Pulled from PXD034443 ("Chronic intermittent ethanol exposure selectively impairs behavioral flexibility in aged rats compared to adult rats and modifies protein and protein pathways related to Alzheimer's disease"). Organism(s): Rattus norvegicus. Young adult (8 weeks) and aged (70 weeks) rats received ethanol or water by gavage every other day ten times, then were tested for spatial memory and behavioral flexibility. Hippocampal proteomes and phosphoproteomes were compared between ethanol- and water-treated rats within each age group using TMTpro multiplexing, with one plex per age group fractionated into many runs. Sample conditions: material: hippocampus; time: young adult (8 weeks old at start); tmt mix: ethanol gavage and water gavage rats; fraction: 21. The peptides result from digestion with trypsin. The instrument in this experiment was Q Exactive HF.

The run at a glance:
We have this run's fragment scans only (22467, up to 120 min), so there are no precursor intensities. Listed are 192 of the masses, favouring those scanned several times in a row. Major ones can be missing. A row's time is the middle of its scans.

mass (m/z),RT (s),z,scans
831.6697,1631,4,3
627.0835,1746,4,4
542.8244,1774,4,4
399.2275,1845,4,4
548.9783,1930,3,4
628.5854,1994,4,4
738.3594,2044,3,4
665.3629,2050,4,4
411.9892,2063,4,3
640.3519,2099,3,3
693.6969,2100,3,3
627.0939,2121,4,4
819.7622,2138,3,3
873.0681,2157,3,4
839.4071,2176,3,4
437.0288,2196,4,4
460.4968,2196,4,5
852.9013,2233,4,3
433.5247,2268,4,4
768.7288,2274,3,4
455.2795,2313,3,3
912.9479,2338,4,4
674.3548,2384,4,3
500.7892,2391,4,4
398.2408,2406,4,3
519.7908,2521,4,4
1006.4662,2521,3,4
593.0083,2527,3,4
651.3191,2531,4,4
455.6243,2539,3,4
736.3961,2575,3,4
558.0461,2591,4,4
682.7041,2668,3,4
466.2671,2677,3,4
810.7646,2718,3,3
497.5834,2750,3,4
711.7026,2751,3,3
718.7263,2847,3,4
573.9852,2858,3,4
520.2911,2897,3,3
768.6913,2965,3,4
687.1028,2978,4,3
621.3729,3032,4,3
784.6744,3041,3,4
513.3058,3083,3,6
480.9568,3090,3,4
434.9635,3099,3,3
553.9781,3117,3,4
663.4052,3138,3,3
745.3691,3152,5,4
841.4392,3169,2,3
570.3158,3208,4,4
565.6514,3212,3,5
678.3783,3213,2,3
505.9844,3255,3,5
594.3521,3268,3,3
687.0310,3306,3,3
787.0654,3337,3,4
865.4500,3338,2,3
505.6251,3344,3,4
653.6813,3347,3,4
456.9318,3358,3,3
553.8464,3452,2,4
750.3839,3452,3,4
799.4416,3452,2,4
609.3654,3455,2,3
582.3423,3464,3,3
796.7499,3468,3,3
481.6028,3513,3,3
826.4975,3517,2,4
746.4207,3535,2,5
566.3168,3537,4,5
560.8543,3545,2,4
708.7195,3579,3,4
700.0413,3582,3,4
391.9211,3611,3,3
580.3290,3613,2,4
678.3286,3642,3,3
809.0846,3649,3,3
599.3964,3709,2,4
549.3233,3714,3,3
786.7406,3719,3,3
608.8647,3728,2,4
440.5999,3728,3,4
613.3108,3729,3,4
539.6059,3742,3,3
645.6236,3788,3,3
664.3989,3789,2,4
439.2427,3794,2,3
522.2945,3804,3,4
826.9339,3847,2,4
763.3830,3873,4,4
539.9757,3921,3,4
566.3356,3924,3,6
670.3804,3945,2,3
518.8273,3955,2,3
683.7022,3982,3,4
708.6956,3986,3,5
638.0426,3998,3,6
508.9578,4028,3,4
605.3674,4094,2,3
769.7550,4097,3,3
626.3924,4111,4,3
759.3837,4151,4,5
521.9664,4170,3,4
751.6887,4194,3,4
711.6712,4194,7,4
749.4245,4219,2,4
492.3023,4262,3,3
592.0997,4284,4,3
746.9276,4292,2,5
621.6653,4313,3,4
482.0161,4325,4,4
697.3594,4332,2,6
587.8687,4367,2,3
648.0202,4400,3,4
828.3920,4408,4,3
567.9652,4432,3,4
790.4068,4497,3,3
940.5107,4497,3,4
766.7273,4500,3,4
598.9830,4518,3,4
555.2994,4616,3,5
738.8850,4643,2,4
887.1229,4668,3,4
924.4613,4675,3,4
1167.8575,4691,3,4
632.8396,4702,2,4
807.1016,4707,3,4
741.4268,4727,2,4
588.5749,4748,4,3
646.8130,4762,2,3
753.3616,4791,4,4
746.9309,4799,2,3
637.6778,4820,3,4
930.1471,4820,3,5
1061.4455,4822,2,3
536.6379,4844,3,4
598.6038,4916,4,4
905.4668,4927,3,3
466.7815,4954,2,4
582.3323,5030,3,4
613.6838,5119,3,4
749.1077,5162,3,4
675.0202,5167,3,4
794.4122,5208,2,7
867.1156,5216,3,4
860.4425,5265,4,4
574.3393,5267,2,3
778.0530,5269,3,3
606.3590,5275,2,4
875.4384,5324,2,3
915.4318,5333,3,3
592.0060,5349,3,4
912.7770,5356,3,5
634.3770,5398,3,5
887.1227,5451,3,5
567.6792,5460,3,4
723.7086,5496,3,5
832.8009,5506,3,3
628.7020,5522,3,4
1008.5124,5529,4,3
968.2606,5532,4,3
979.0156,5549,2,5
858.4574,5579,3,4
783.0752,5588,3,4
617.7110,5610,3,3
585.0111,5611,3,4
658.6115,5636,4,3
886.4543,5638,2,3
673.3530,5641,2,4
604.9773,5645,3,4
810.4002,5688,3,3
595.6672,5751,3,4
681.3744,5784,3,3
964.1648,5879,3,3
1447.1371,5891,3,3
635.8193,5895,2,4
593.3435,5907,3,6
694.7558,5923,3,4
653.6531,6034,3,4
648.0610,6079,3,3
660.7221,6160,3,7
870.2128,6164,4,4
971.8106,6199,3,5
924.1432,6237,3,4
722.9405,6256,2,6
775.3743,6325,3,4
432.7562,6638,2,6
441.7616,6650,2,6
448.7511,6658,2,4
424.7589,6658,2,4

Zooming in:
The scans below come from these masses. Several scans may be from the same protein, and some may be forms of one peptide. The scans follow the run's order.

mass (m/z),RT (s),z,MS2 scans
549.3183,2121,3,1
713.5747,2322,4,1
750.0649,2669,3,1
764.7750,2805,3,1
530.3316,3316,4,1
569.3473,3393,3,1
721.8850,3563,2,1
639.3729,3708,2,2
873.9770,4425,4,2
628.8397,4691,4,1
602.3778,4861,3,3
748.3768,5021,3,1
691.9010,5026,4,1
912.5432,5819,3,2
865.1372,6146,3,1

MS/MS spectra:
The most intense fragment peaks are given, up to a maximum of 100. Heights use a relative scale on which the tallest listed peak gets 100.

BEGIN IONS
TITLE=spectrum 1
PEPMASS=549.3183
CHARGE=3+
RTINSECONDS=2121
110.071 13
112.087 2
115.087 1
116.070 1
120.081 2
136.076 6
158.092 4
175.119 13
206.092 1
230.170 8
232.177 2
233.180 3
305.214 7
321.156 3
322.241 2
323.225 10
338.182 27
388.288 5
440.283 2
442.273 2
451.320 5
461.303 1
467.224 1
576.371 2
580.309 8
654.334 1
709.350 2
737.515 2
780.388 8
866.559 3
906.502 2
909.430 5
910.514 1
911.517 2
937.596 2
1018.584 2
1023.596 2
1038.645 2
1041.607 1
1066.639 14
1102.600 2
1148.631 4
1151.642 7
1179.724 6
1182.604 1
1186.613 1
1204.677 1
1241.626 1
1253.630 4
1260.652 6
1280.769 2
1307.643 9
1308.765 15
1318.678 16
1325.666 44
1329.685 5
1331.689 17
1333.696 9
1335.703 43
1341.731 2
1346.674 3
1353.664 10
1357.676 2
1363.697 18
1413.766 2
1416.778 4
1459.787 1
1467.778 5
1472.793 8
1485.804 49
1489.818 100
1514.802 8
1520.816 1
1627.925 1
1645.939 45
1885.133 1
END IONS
Peptide call: [TMTpro]-K[TMTpro]EAEIEYR 0.99
Protein: Proton-coupled zinc antiporter SLC30A9, mitochondrial (Slc30a9, A0A8I5ZUD8)
Peak annotations: 1645.939 precursor | 338.182 y2 | 1308.765 b6 | 1066.639 b4 | 175.119 y1 | 780.388 y6 | 580.309 y4 | 305.214 whole tag | 136.076 immonium Y | 1179.724 b5 | 909.430 y7 | 158.092 y1-NH3 | 321.156 y2-NH3 | 866.559 b2 | 937.596 b3 | 1038.645 a4 | 1280.769 a6 | 709.350 y5 | 737.515 b1 | 112.087 immonium R-NH3 | 467.224 y3

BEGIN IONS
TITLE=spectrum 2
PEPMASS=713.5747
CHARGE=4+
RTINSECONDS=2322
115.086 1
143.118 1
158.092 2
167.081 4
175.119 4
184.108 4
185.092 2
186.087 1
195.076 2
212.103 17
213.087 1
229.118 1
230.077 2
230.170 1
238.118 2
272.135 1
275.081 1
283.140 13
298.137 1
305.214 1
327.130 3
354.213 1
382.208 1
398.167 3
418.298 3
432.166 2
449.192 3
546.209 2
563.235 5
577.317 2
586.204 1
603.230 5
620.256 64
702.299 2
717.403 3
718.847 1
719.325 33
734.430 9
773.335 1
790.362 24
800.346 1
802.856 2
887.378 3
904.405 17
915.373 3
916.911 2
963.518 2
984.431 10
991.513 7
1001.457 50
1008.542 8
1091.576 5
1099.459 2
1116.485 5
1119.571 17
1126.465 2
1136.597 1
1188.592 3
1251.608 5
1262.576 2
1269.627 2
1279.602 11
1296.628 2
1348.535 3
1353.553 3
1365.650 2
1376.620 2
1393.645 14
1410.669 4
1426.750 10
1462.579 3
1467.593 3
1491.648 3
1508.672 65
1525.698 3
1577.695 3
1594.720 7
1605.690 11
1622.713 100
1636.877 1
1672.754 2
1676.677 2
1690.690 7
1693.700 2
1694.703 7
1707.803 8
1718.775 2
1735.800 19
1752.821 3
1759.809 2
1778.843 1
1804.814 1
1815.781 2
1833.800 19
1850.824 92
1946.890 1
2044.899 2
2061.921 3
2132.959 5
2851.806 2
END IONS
Peptide call: [TMTpro]-LC[Carbamidomethyl]RPC[Carbamidomethyl]QC[Carbamidomethyl]NDNIDPNAVGNC[Carbamidomethyl]NR 0.99
Protein: Laminin subunit gamma-1 (Lamc1, F1MAA7)
Peak annotations: 1622.713 b10 | 1850.824 b12 | 1508.672 b9 | 620.256 y5 | 1001.457 y9 | 719.325 y6 | 790.362 y7 | 1735.800 b11 | 1833.800 b12-NH3 | 212.103 internal PN | 904.405 y8 | 1119.571 b6 | 1393.645 b8 | 283.140 internal PNA | 1279.602 b7 | 1605.690 b10-NH3 | 984.431 y9-NH3 | 734.430 b3 | 1707.803 a11 | 991.513 b5 | 1594.720 a10 | 563.235 y4 | 1116.485 y10 | 2132.959 b15 | 1251.608 a7 | 1091.576 a6 | 603.230 y5-NH3 | 184.108 internal PN-CO | 175.119 y1 | 2061.921 b14 | 449.192 y3 | 887.378 y8-NH3 | 1491.648 b9-NH3 | 418.298 b1 | 717.403 b3-NH3 | 398.167 internal DPNA | 327.130 internal DPN | 1365.650 a8 | 2044.899 b14-NH3 | 702.299 y6-NH3 | 802.856 b10-H2O^2 | 158.092 y1-NH3 | 1718.775 b11-NH3 | 1262.576 b7-NH3 | 1376.620 b8-NH3 | 432.166 y3-NH3 | 230.077 internal ND | 1099.459 y10-NH3 | 546.209 y4-NH3 | 916.911 b12-H2O^2 | 185.092 internal DP-CO | 963.518 a5 | 272.135 y2-NH3 | 382.208 internal PNAV | 773.335 y7-NH3 | 275.081 internal C[Carbamidomethyl]N | 213.087 internal DP | 229.118 internal ID | 305.214 whole tag | 186.087 internal NA

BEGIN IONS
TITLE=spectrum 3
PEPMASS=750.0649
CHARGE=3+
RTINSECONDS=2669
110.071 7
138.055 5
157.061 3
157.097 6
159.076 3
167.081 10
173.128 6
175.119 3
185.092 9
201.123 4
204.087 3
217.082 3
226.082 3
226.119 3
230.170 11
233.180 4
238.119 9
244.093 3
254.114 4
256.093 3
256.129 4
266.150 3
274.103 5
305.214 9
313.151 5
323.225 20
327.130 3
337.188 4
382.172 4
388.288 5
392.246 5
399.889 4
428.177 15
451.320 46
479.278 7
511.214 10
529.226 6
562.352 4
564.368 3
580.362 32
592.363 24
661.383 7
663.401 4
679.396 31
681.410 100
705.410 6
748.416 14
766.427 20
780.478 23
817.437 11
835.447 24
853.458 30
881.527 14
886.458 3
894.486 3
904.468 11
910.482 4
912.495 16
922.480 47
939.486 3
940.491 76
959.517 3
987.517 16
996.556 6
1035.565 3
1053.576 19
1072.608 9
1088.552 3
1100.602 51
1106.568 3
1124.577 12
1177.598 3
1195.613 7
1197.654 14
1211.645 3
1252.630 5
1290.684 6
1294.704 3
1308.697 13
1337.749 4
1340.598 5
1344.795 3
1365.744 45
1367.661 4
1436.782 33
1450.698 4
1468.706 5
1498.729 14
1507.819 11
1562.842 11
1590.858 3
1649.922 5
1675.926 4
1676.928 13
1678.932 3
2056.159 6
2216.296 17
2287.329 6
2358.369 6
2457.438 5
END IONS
Peptide call: [TMTpro]-SSLSSSSPSAGDTVTEK[TMTpro] 0.99
Protein: Leucine-rich PPR motif-containing protein, mitochondrial (Lrpprc, Q5SGE0)
Peak annotations: 681.410 y3 | 940.491 b7 | 922.480 b7-H2O | 451.320 y1 | 580.362 y2 | 679.396 b4 | 853.458 b6 | 592.363 b3 | 835.447 b6-H2O | 780.478 y4 | 766.427 b5 | 1053.576 y7 | 912.495 a7 | 428.177 internal PSAGD | 748.416 b5-H2O | 881.527 y5 | 1308.697 y10 | 1124.577 b9 | 167.081 internal SP-H2O | 305.214 whole tag | 185.092 internal SP | 238.119 internal PSA-H2O | 661.383 b4-H2O | 479.278 b2 | 1195.613 b10 | 529.226 internal PSAGDT | 996.556 y6 | 1290.684 y10-H2O | 157.097 internal SP-CO | 173.128 internal SL-CO | 1252.630 b11 | 392.246 b1 | 313.151 internal PSAG | 274.103 internal GDT | 1468.706 b13 | 256.129 internal PSA | 562.352 y2-H2O | 201.123 internal SL | 663.401 y3-H2O | 1450.698 b13-H2O | 1367.661 b12 | 217.082 internal DT | 159.076 internal SA | 1177.598 b10-H2O | 256.093 internal GDT-H2O | 564.368 a3 | 1211.645 y9 | 244.093 internal AGD | 1035.565 y7-H2O | 1106.568 b9-H2O

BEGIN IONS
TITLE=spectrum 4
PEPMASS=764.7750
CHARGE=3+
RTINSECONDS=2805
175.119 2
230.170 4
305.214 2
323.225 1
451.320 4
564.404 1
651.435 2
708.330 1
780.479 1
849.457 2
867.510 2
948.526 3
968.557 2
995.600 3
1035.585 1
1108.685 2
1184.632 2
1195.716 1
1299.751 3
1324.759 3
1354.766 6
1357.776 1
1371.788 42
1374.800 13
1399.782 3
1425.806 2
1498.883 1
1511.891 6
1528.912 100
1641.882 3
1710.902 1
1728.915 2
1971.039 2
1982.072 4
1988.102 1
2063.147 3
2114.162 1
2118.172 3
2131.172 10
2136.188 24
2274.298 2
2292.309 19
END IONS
Peptide call: [TMTpro]-EK[TMTpro]EISETSESLK[TMTpro] 0.90
Protein: Sesquipedalian (Plekha3, A0A8I5ZL55)
Peak annotations: 2292.309 precursor | 451.320 y1 | 1641.882 b9 | 1324.759 b6 | 995.600 b3 | 1728.915 b10 | 651.435 y3 | 1108.685 b4 | 1184.632 y8 | 867.510 y5 | 1425.806 b7 | 968.557 y6 | 305.214 whole tag | 1710.902 b10-H2O | 564.404 y2 | 780.479 y4 | 1195.716 b5

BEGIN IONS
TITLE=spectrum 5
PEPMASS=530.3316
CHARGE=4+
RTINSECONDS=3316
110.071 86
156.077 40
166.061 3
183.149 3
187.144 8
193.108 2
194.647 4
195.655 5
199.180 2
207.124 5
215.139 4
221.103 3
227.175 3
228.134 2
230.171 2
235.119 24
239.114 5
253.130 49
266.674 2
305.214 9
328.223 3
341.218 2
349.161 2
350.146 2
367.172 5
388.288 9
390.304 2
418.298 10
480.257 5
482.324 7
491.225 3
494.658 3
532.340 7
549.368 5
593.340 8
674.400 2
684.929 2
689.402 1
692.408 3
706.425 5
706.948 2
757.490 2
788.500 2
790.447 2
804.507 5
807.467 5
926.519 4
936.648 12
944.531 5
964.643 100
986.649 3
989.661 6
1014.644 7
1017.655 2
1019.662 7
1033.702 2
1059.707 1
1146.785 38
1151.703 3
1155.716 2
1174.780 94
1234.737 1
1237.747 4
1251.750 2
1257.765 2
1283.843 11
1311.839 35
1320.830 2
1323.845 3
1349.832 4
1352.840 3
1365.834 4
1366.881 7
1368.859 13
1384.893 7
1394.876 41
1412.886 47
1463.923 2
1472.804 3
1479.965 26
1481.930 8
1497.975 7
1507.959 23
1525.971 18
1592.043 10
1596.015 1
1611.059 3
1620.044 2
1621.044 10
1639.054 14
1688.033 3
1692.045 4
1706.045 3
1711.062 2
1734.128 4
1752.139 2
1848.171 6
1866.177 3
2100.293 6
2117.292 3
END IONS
Peptide call: [TMTpro]-INK[TMTpro]PIHTIILNPH 0.99
Protein: Calcium/calmodulin-dependent protein kinase type II subunit delta (Camk2d, P15791)
Peak annotations: 964.643 b3 | 1174.780 b5 | 110.071 immonium H | 253.130 y2 | 1412.886 b7 | 1394.876 b7-H2O | 156.077 y1 | 1146.785 a5 | 1311.839 b6 | 235.119 y2-H2O | 1507.959 b8-H2O | 1525.971 b8 | 1639.054 b9 | 936.648 a3 | 1283.843 a6 | 418.298 b1 | 1621.044 b9-H2O | 305.214 whole tag | 593.340 y5 | 187.144 internal TI-CO | 532.340 b2 | 1497.975 a8 | 1384.893 a7 | 1848.171 b11-H2O | 480.257 y4 | 367.172 y3 | 706.425 y6 | 239.114 internal HT | 807.467 y7 | 944.531 y8 | 215.139 internal TI | 1734.128 b10-H2O | 926.519 y8-H2O | 1866.177 b11 | 328.223 internal TII | 1611.059 a9 | 227.175 internal II | 221.103 internal HT-H2O | 706.948 b7^2 | 199.180 internal II-CO | 349.161 y3-H2O | 390.304 a1 | 757.490 internal NK[TMTpro]PI | 790.447 y7-NH3 | 1752.139 b10 | 341.218 internal ILN | 350.146 y3-NH3 | 228.134 internal LN | 689.402 y6-NH3

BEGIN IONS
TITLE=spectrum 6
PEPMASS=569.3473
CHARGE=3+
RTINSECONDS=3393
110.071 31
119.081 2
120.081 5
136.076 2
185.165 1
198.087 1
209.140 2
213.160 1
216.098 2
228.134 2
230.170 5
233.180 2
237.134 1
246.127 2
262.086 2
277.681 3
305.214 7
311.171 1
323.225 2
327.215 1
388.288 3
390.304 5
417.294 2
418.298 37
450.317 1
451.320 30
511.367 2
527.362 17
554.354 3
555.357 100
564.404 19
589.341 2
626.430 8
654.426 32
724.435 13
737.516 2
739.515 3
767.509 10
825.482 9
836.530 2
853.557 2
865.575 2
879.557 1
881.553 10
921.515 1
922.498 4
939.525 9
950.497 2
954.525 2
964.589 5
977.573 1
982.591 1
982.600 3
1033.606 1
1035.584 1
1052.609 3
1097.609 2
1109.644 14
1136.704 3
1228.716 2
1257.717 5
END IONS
Peptide call: [TMTpro]-LHVLNTC[Carbamidomethyl]LK[TMTpro] 0.99
Protein: FAST kinase domain-containing protein 2, mitochondrial (Fastkd2, Q5M7V7)
Peak annotations: 555.357 b2 | 418.298 b1 | 654.426 b3 | 110.071 immonium H | 451.320 y1 | 564.404 y2 | 527.362 a2 | 724.435 y3 | 767.509 b4 | 881.553 b5 | 939.525 y5 | 825.482 y4 | 626.430 a3 | 305.214 whole tag | 390.304 a1 | 964.589 b6-H2O | 922.498 y5-NH3 | 1052.609 y6 | 739.515 a4 | 982.600 b6 | 216.098 internal NT | 228.134 internal LN | 262.086 internal TC[Carbamidomethyl] | 209.140 internal HV-CO | 853.557 a5 | 921.515 y5-H2O | 1035.584 y6-NH3 | 185.165 internal VL-CO | 213.160 internal VL | 237.134 internal HV | 198.087 internal NT-H2O

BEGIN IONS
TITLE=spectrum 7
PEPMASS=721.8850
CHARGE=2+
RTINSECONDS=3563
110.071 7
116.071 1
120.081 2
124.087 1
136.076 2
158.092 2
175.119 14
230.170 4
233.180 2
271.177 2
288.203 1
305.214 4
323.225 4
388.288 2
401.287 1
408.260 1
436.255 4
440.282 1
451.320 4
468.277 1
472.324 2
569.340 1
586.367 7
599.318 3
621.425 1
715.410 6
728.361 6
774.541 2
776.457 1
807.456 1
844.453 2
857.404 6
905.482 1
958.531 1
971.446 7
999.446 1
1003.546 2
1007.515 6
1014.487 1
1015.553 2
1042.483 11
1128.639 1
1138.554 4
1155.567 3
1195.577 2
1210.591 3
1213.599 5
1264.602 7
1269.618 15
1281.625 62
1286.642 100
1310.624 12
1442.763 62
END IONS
Peptide call: [TMTpro]-MYEENALLR 0.99
Protein: DENN domain containing 5B (Dennd5b, A0A8I5ZYN4)
Peak annotations: 1442.763 precursor | 175.119 y1 | 1042.483 b6 | 586.367 y5 | 971.446 b5 | 857.404 b4 | 1007.515 y8 | 715.410 y6 | 728.361 b3 | 305.214 whole tag | 436.255 b1 | 1155.567 b7 | 599.318 b2 | 271.177 y2-NH3 | 844.453 y7 | 158.092 y1-NH3 | 136.076 immonium Y | 472.324 y4 | 569.340 y5-NH3 | 288.203 y2 | 408.260 a1 | 1014.487 a6 | 401.287 y3

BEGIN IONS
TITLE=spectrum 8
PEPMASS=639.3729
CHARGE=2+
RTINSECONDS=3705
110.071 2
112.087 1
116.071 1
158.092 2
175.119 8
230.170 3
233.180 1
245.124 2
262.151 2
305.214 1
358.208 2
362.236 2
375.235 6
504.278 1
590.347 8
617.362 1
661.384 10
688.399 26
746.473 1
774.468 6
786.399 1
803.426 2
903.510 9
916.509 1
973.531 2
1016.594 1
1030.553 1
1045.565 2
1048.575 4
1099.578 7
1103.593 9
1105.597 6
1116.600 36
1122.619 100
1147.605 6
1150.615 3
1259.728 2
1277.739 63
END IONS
Peptide call: [TMTpro]-GLDAIELSR 0.99
Protein: Leucine-rich PPR motif-containing protein, mitochondrial (Lrpprc, Q5SGE0)
Peak annotations: 1277.739 precursor | 688.399 y6 | 661.384 b4 | 903.510 b6 | 590.347 b3 | 175.119 y1 | 375.235 y3 | 774.468 b5 | 245.124 y2-NH3 | 158.092 y1-NH3 | 803.426 y7 | 262.151 y2 | 362.236 b1 | 358.208 y3-NH3 | 916.509 y8 | 504.278 y4 | 1016.594 b7 | 112.087 immonium R-NH3 | 617.362 y5 | 786.399 y7-NH3 | 746.473 a5 | 305.214 whole tag

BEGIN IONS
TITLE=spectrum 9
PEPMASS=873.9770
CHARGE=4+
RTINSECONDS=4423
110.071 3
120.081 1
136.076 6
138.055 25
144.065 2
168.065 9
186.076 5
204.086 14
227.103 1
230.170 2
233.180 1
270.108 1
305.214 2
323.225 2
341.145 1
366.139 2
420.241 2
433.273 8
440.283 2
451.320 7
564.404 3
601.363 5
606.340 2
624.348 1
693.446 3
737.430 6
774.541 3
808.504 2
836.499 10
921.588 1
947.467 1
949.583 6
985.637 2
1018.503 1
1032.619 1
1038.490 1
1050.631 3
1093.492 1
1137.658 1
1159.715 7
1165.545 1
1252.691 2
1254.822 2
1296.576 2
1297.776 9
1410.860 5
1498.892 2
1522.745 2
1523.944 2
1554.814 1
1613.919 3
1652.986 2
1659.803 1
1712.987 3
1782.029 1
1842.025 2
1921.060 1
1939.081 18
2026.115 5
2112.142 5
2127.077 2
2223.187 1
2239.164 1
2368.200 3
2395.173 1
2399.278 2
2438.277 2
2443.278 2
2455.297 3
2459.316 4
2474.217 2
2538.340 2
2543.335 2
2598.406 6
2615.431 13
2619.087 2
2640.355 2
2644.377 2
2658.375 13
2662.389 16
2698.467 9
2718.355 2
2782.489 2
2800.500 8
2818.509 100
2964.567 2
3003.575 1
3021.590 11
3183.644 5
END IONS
Peptide call: RPTPATLVLTSDQSSPEVDEDRIPNPLLK[TMTpro] 0.99
Protein: Protein phosphatase 1 regulatory subunit 1A (Ppp1r1a, P19103)
Peak annotations: 1939.081 y14 | 836.499 b8 | 451.320 y1 | 737.430 b7 | 949.583 b9 | 2026.115 y15 | 564.404 y2 | 1050.631 b10 | 1712.987 y12 | 1613.919 y11 | 774.541 y4 | 1252.691 b12 | 2443.278 y19 | 1498.892 y10 | 606.340 b6-H2O | 985.637 y6 | 808.504 a8 | 305.214 whole tag | 1254.822 y8 | 2640.355 y21-NH3 | 1842.025 y13 | 1137.658 b11 | 624.348 b6 | 921.588 a9 | 2395.173 b22 | 1921.060 y14-H2O | 2223.187 y17-H2O | 1032.619 b10-H2O | 1554.814 b15

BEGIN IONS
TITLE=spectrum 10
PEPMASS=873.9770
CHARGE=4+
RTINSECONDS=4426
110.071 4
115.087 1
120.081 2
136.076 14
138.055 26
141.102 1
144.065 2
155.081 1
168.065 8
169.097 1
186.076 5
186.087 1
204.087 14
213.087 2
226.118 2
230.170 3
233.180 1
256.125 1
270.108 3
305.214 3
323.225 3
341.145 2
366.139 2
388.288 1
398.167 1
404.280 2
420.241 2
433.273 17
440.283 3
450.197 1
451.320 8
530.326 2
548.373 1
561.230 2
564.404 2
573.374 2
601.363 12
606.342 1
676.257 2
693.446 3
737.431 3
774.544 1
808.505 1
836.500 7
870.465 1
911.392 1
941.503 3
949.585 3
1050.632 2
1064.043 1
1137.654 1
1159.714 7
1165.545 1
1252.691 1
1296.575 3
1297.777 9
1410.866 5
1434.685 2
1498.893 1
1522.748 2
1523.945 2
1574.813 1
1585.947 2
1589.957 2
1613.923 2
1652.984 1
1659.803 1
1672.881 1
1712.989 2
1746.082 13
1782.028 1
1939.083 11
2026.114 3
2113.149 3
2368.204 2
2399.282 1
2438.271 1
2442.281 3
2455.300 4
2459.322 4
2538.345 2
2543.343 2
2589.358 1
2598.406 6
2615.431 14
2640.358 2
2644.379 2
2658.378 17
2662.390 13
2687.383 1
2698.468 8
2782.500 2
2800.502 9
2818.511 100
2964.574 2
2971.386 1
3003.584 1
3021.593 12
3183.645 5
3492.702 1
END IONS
The same precursor as scan 9 and at about the same time. Recurring here: that scan's y1, y2, y4, y10, y11, y12, y14 and y15.
Peptide call: RPTPATLVLTSDQSSPEVDEDRIPNPLLK[TMTpro] 0.90
Protein: Protein phosphatase 1 regulatory subunit 1A (Ppp1r1a, P19103)
Peak annotations: 1939.083 y14 | 451.320 y1 | 836.500 b8 | 949.585 b9 | 737.431 b7 | 305.214 whole tag | 2026.114 y15 | 2113.149 y16 | 564.404 y2 | 2640.358 y21-NH3 | 1050.632 b10 | 1712.989 y12 | 1613.923 y11 | 774.544 y4 | 606.342 b6-H2O | 1137.654 b11 | 1252.691 b12 | 1498.893 y10 | 808.505 a8

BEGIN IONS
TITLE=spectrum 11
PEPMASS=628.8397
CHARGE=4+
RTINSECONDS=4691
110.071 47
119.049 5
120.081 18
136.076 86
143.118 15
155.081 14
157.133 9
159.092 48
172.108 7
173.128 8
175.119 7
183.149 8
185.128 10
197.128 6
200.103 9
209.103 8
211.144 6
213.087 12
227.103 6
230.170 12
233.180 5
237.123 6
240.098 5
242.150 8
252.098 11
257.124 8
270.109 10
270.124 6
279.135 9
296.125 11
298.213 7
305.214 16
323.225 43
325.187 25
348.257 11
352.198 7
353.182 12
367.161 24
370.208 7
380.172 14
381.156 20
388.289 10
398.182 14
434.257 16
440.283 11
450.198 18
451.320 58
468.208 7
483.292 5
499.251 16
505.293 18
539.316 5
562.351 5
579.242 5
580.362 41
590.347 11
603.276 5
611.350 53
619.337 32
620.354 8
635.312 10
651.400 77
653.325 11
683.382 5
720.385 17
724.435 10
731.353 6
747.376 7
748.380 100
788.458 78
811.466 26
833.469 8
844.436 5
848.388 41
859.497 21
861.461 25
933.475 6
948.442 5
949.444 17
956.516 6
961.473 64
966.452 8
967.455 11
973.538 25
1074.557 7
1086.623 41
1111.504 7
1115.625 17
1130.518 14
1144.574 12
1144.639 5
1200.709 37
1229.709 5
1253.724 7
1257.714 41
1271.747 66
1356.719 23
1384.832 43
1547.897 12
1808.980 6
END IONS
Peptide call: QAGIEPGPDTYLALLNAHAEK[TMTpro] 0.99
Protein: Leucine-rich PPR motif-containing protein, mitochondrial (Lrpprc, Q5SGE0)
Peak annotations: 136.076 immonium Y | 788.458 y4 | 651.400 y3 | 451.320 y1 | 110.071 immonium H | 580.362 y2 | 1086.623 y7 | 325.187 y6^3 | 973.538 y6 | 367.161 internal PGPD | 859.497 y5 | 499.251 b5 | 305.214 whole tag | 353.182 b4-NH3 | 653.325 b7 | 270.109 internal GPD | 635.312 b7-H2O | 200.103 b2 | 966.452 b10 | 242.150 internal AGI | 257.124 b3 | 352.198 b4-H2O | 298.213 internal LAL | 370.208 b4 | 468.208 internal PGPDT | 172.108 a2 | 1253.724 y9-NH3 | 1111.504 b11-H2O | 956.516 y6-NH3 | 948.442 b10-H2O | 240.098 b3-NH3 | 562.351 y2-H2O

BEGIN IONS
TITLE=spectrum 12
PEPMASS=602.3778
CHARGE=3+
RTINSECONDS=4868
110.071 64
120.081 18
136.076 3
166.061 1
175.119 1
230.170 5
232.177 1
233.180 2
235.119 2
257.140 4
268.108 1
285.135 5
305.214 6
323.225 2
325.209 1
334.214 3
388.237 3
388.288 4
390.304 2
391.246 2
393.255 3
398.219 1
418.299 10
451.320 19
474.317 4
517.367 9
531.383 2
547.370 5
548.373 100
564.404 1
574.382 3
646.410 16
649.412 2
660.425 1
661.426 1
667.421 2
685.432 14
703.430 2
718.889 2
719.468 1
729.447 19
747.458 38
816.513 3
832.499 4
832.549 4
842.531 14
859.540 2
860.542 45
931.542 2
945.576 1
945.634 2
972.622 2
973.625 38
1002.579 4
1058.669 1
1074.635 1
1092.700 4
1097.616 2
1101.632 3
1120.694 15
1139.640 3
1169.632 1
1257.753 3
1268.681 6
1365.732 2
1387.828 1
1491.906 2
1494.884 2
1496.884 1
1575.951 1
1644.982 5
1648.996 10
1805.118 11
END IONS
Peptide call: [TMTpro]-LVETLLFHPK[TMTpro] 0.99
Protein: Sortilin-related VPS10 domain containing receptor 2 (Sorcs2, D3ZW09)
Peak annotations: 548.373 y2 | 110.071 immonium H | 860.542 b5 | 973.625 b6 | 747.458 b4 | 451.320 y1 | 729.447 b4-H2O | 120.081 immonium F | 646.410 b3 | 1120.694 b7 | 842.531 b5-H2O | 685.432 y3 | 1805.118 precursor | 418.299 b1 | 517.367 b2 | 305.214 whole tag | 285.135 internal FH | 832.499 y4 | 1092.700 a7 | 257.140 internal FH-CO | 832.549 a5 | 1257.753 b8 | 667.421 y3-H2O | 390.304 a1 | 945.634 a6 | 235.119 internal HP | 1387.828 y9 | 945.576 y5 | 1058.669 y6 | 719.468 a4 | 398.219 internal LFH

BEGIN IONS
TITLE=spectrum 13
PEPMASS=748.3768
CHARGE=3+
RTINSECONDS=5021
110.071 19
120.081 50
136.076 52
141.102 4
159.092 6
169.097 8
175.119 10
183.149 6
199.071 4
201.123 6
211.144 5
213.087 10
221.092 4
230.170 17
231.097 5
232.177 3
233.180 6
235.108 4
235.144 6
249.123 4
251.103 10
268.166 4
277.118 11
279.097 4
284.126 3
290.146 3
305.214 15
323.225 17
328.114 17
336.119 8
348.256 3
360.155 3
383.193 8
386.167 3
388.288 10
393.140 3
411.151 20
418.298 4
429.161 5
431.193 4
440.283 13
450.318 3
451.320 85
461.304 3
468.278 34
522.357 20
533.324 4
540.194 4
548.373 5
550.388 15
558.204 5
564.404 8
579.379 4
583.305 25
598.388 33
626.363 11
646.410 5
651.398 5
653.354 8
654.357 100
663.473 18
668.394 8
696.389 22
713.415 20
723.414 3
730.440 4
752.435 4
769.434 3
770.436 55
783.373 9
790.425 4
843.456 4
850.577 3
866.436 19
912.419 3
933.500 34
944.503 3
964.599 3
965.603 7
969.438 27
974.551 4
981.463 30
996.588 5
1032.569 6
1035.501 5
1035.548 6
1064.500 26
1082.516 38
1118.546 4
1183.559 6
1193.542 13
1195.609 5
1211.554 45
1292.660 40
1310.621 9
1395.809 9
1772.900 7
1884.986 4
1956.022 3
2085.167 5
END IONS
Peptide call: [TMTpro]-YWPDDTEVYGDFK[TMTpro] 0.99
Protein: protein-tyrosine-phosphatase (Ptprk, A0ABK0LF19)
Peak annotations: 654.357 b2 | 451.320 y1 | 770.436 y4 | 136.076 immonium Y | 120.081 immonium F | 1211.554 b7 | 1082.516 b6 | 468.278 b1 | 933.500 y5 | 598.388 y2 | 981.463 b5 | 1064.500 b6-H2O | 696.389 y3-NH3 | 713.415 y3 | 866.436 b4 | 328.114 internal PDD | 305.214 whole tag | 440.283 a1 | 1193.542 b7-H2O | 626.363 a2 | 213.087 internal PD | 1310.621 b8 | 336.119 internal YGD | 1183.559 a7 | 1032.569 y6 | 159.092 immonium W | 231.097 internal TE | 558.204 internal PDDTE | 429.161 internal PDDT | 221.092 internal YG | 723.414 a3
Likely co-fragmented peptide: [TMTpro]-DYIFEVMDC[Carbamidomethyl]SMPLIGEHQVEDR/4 at m/z 747.60, with 175.119 y1 | 290.146 y2 | 583.305 b2 | 783.373 y6 | 843.456 b4 | 912.419 y7 | 969.438 y8 | 1195.609 y10 | 1292.660 y11

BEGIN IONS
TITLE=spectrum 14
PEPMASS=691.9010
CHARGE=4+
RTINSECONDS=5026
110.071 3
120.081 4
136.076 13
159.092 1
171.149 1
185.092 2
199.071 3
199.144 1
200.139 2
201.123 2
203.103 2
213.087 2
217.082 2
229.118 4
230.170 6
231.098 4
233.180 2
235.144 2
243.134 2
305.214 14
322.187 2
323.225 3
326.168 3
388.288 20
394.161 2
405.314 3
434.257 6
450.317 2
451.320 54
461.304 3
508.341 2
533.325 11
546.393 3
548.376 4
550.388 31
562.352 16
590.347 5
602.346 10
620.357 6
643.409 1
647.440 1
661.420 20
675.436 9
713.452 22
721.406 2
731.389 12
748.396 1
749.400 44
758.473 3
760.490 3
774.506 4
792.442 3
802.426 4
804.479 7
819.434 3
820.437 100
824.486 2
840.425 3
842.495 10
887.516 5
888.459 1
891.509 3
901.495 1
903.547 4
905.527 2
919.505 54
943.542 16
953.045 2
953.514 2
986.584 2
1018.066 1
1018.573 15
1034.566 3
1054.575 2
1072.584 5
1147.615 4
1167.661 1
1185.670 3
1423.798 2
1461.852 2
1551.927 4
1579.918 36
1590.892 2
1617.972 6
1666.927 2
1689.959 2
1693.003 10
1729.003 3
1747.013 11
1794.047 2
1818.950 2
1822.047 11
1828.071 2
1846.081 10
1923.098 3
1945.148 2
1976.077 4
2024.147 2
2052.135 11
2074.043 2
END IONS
Peptide call: [TMTpro]-EVSEAVVEK[TMTpro]LETEYVK[TMTpro] 0.99
Protein: Heparan sulfate proteoglycan 2 (Hspg2, F1LTJ5)
Peak annotations: 820.437 b5 | 451.320 y1 | 919.505 b6 | 749.400 b4 | 1579.918 b9 | 550.388 y2 | 713.452 y3 | 661.420 internal VEK[TMTpro] | 943.542 y5 | 562.352 internal EK[TMTpro] | 1018.573 b7 | 305.214 whole tag | 136.076 immonium Y | 731.389 b4-H2O | 533.325 b2 | 1822.047 b11 | 1747.013 y9 | 2052.135 b13 | 842.495 y4 | 1846.081 y10 | 1693.003 b10 | 602.346 b3-H2O | 675.436 internal EK[TMTpro]L | 804.479 internal EK[TMTpro]LE | 434.257 b1 | 620.357 b3 | 1617.972 y8 | 1072.584 y6 | 1147.615 b8 | 229.118 internal VE | 231.098 internal ET | 774.506 internal VEK[TMTpro]L | 802.426 b5-H2O | 1551.927 a9 | 1729.003 y9-H2O | 199.071 internal SE-H2O | 1185.670 y7 | 1923.098 b12 | 760.490 internal VVEK[TMTpro] | 891.509 a6 | 792.442 a5 | 546.393 internal K[TMTpro]L | 213.087 internal ET-H2O | 243.134 internal LE | 2024.147 a13 | 1054.575 y6-H2O | 203.103 internal ET-CO | 953.045 b12-H2O^2 | 217.082 internal SE | 1945.148 y11 | 824.486 y4-H2O | 201.123 internal VE-CO | 1794.047 a11 | 1828.071 y10-H2O | 721.406 a4 | 394.161 internal TEY | 199.144 internal VV | 1167.661 y7-H2O | 171.149 internal VV-CO | 643.409 internal VEK[TMTpro]-H2O | 1018.066 b13-NH3^2 | 901.495 b6-H2O

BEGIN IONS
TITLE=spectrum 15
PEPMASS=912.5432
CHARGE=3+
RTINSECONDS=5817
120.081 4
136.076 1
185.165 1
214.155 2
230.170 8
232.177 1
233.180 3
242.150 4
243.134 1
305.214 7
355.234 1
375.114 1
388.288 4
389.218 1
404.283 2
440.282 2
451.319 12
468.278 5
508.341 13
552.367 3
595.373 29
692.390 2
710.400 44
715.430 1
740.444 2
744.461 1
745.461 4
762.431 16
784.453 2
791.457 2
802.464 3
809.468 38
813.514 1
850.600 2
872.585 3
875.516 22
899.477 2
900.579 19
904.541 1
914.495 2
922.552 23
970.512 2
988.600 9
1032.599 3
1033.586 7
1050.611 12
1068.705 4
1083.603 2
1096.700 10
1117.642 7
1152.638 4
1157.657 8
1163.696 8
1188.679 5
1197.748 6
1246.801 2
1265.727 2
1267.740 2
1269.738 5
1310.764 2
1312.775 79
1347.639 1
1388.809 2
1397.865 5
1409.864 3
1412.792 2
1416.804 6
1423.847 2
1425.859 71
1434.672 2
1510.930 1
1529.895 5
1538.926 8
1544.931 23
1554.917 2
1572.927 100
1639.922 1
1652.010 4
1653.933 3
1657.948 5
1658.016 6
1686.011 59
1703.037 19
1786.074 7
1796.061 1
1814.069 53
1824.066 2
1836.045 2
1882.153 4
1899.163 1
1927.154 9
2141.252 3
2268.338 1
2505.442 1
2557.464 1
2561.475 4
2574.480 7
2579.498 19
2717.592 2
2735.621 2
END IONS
Peptide call: [TMTpro]-YK[TMTpro]PVTDLFLQLVDSGK[TMTpro] 0.99
Protein: Leucine-rich PPR motif-containing protein, mitochondrial (Lrpprc, Q5SGE0)
Peak annotations: 1572.927 b8 | 1312.775 b6 | 1425.859 b7 | 1686.011 b9 | 1814.069 b10 | 710.400 y4 | 809.468 y5 | 595.373 y3 | 922.552 y6 | 1544.931 a8 | 900.579 b2 | 508.341 y2 | 1050.611 y7 | 451.319 y1 | 1096.700 b4 | 1927.154 b11 | 1163.696 y8 | 1786.074 a10 | 1033.586 y7-NH3 | 305.214 whole tag | 1658.016 a9 | 1197.748 b5 | 468.278 b1 | 1397.865 a7 | 242.150 internal LQ | 1068.705 a4 | 120.081 immonium F | 1032.599 y7-H2O | 872.585 a2 | 2141.252 b13 | 2735.621 precursor | 1310.764 y9 | 692.390 y4-H2O | 1836.045 y14 | 214.155 internal LQ-CO | 1554.917 b8-H2O | 440.282 a1 | 1423.847 y10 | 791.457 y5-H2O | 389.218 internal FLQ | 1796.061 b10-H2O | 1899.163 a11 | 1639.922 y12 | 2268.338 y15 | 355.234 internal LQL | 136.076 immonium Y | 904.541 y6-H2O

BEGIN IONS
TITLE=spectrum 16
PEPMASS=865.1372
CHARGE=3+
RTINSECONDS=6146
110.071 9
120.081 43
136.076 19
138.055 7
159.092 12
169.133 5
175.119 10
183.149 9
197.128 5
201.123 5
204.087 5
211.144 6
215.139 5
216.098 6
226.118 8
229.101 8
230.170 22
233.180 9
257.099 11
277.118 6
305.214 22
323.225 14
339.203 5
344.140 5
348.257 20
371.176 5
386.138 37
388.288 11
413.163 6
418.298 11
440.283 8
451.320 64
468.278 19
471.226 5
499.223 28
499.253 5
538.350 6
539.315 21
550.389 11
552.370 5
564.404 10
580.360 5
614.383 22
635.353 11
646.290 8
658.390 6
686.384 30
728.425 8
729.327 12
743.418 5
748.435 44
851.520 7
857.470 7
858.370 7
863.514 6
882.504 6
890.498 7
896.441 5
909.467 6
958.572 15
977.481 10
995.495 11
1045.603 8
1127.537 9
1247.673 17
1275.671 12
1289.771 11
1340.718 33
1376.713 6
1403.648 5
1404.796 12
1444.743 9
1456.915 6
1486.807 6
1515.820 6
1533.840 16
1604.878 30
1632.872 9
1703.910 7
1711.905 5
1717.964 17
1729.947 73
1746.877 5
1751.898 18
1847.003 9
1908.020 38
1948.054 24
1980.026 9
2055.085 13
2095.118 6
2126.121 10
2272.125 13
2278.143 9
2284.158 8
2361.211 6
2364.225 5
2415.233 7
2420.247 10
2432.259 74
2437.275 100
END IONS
Peptide call: no peptide assigned

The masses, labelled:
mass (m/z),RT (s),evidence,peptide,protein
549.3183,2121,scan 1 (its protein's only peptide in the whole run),[TMTpro]-K[TMTpro]EAEIEYR,Slc30a9 (rests on one peptide)
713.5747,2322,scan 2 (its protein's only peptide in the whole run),[TMTpro]-LC[Carbamidomethyl]RPC[Carbamidomethyl]QC[Carbamidomethyl]NDNIDPNAVGNC[Carbamidomethyl]NR,Lamc1 (rests on one peptide)
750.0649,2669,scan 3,[TMTpro]-SSLSSSSPSAGDTVTEK[TMTpro],Lrpprc
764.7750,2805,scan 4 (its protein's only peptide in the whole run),[TMTpro]-EK[TMTpro]EISETSESLK[TMTpro],Plekha3 (rests on one peptide)
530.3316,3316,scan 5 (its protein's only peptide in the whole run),[TMTpro]-INK[TMTpro]PIHTIILNPH,Camk2d (rests on one peptide)
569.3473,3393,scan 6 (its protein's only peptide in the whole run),[TMTpro]-LHVLNTC[Carbamidomethyl]LK[TMTpro],Fastkd2 (rests on one peptide)
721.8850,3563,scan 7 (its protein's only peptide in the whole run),[TMTpro]-MYEENALLR,Dennd5b (rests on one peptide)
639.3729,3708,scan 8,[TMTpro]-GLDAIELSR,Lrpprc
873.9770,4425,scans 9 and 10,RPTPATLVLTSDQSSPEVDEDRIPNPLLK[TMTpro],Ppp1r1a
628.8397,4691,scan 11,QAGIEPGPDTYLALLNAHAEK[TMTpro],Lrpprc
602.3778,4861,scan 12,[TMTpro]-LVETLLFHPK[TMTpro],Sorcs2
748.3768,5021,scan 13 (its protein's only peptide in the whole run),[TMTpro]-YWPDDTEVYGDFK[TMTpro],Ptprk (rests on one peptide)
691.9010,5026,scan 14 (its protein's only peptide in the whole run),[TMTpro]-EVSEAVVEK[TMTpro]LETEYVK[TMTpro],Hspg2 (rests on one peptide)
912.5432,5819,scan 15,[TMTpro]-YK[TMTpro]PVTDLFLQLVDSGK[TMTpro],Lrpprc
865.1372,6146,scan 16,unlabelled,-

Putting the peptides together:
- Scans 3, 8, 11 and 15: 4 peptides of Leucine-rich PPR motif-containing protein, mitochondrial (Lrpprc, Q5SGE0). These scans cover residues 259-279, 1020-1036, 1166-1174 and 1249-1264 of its 1392 residues.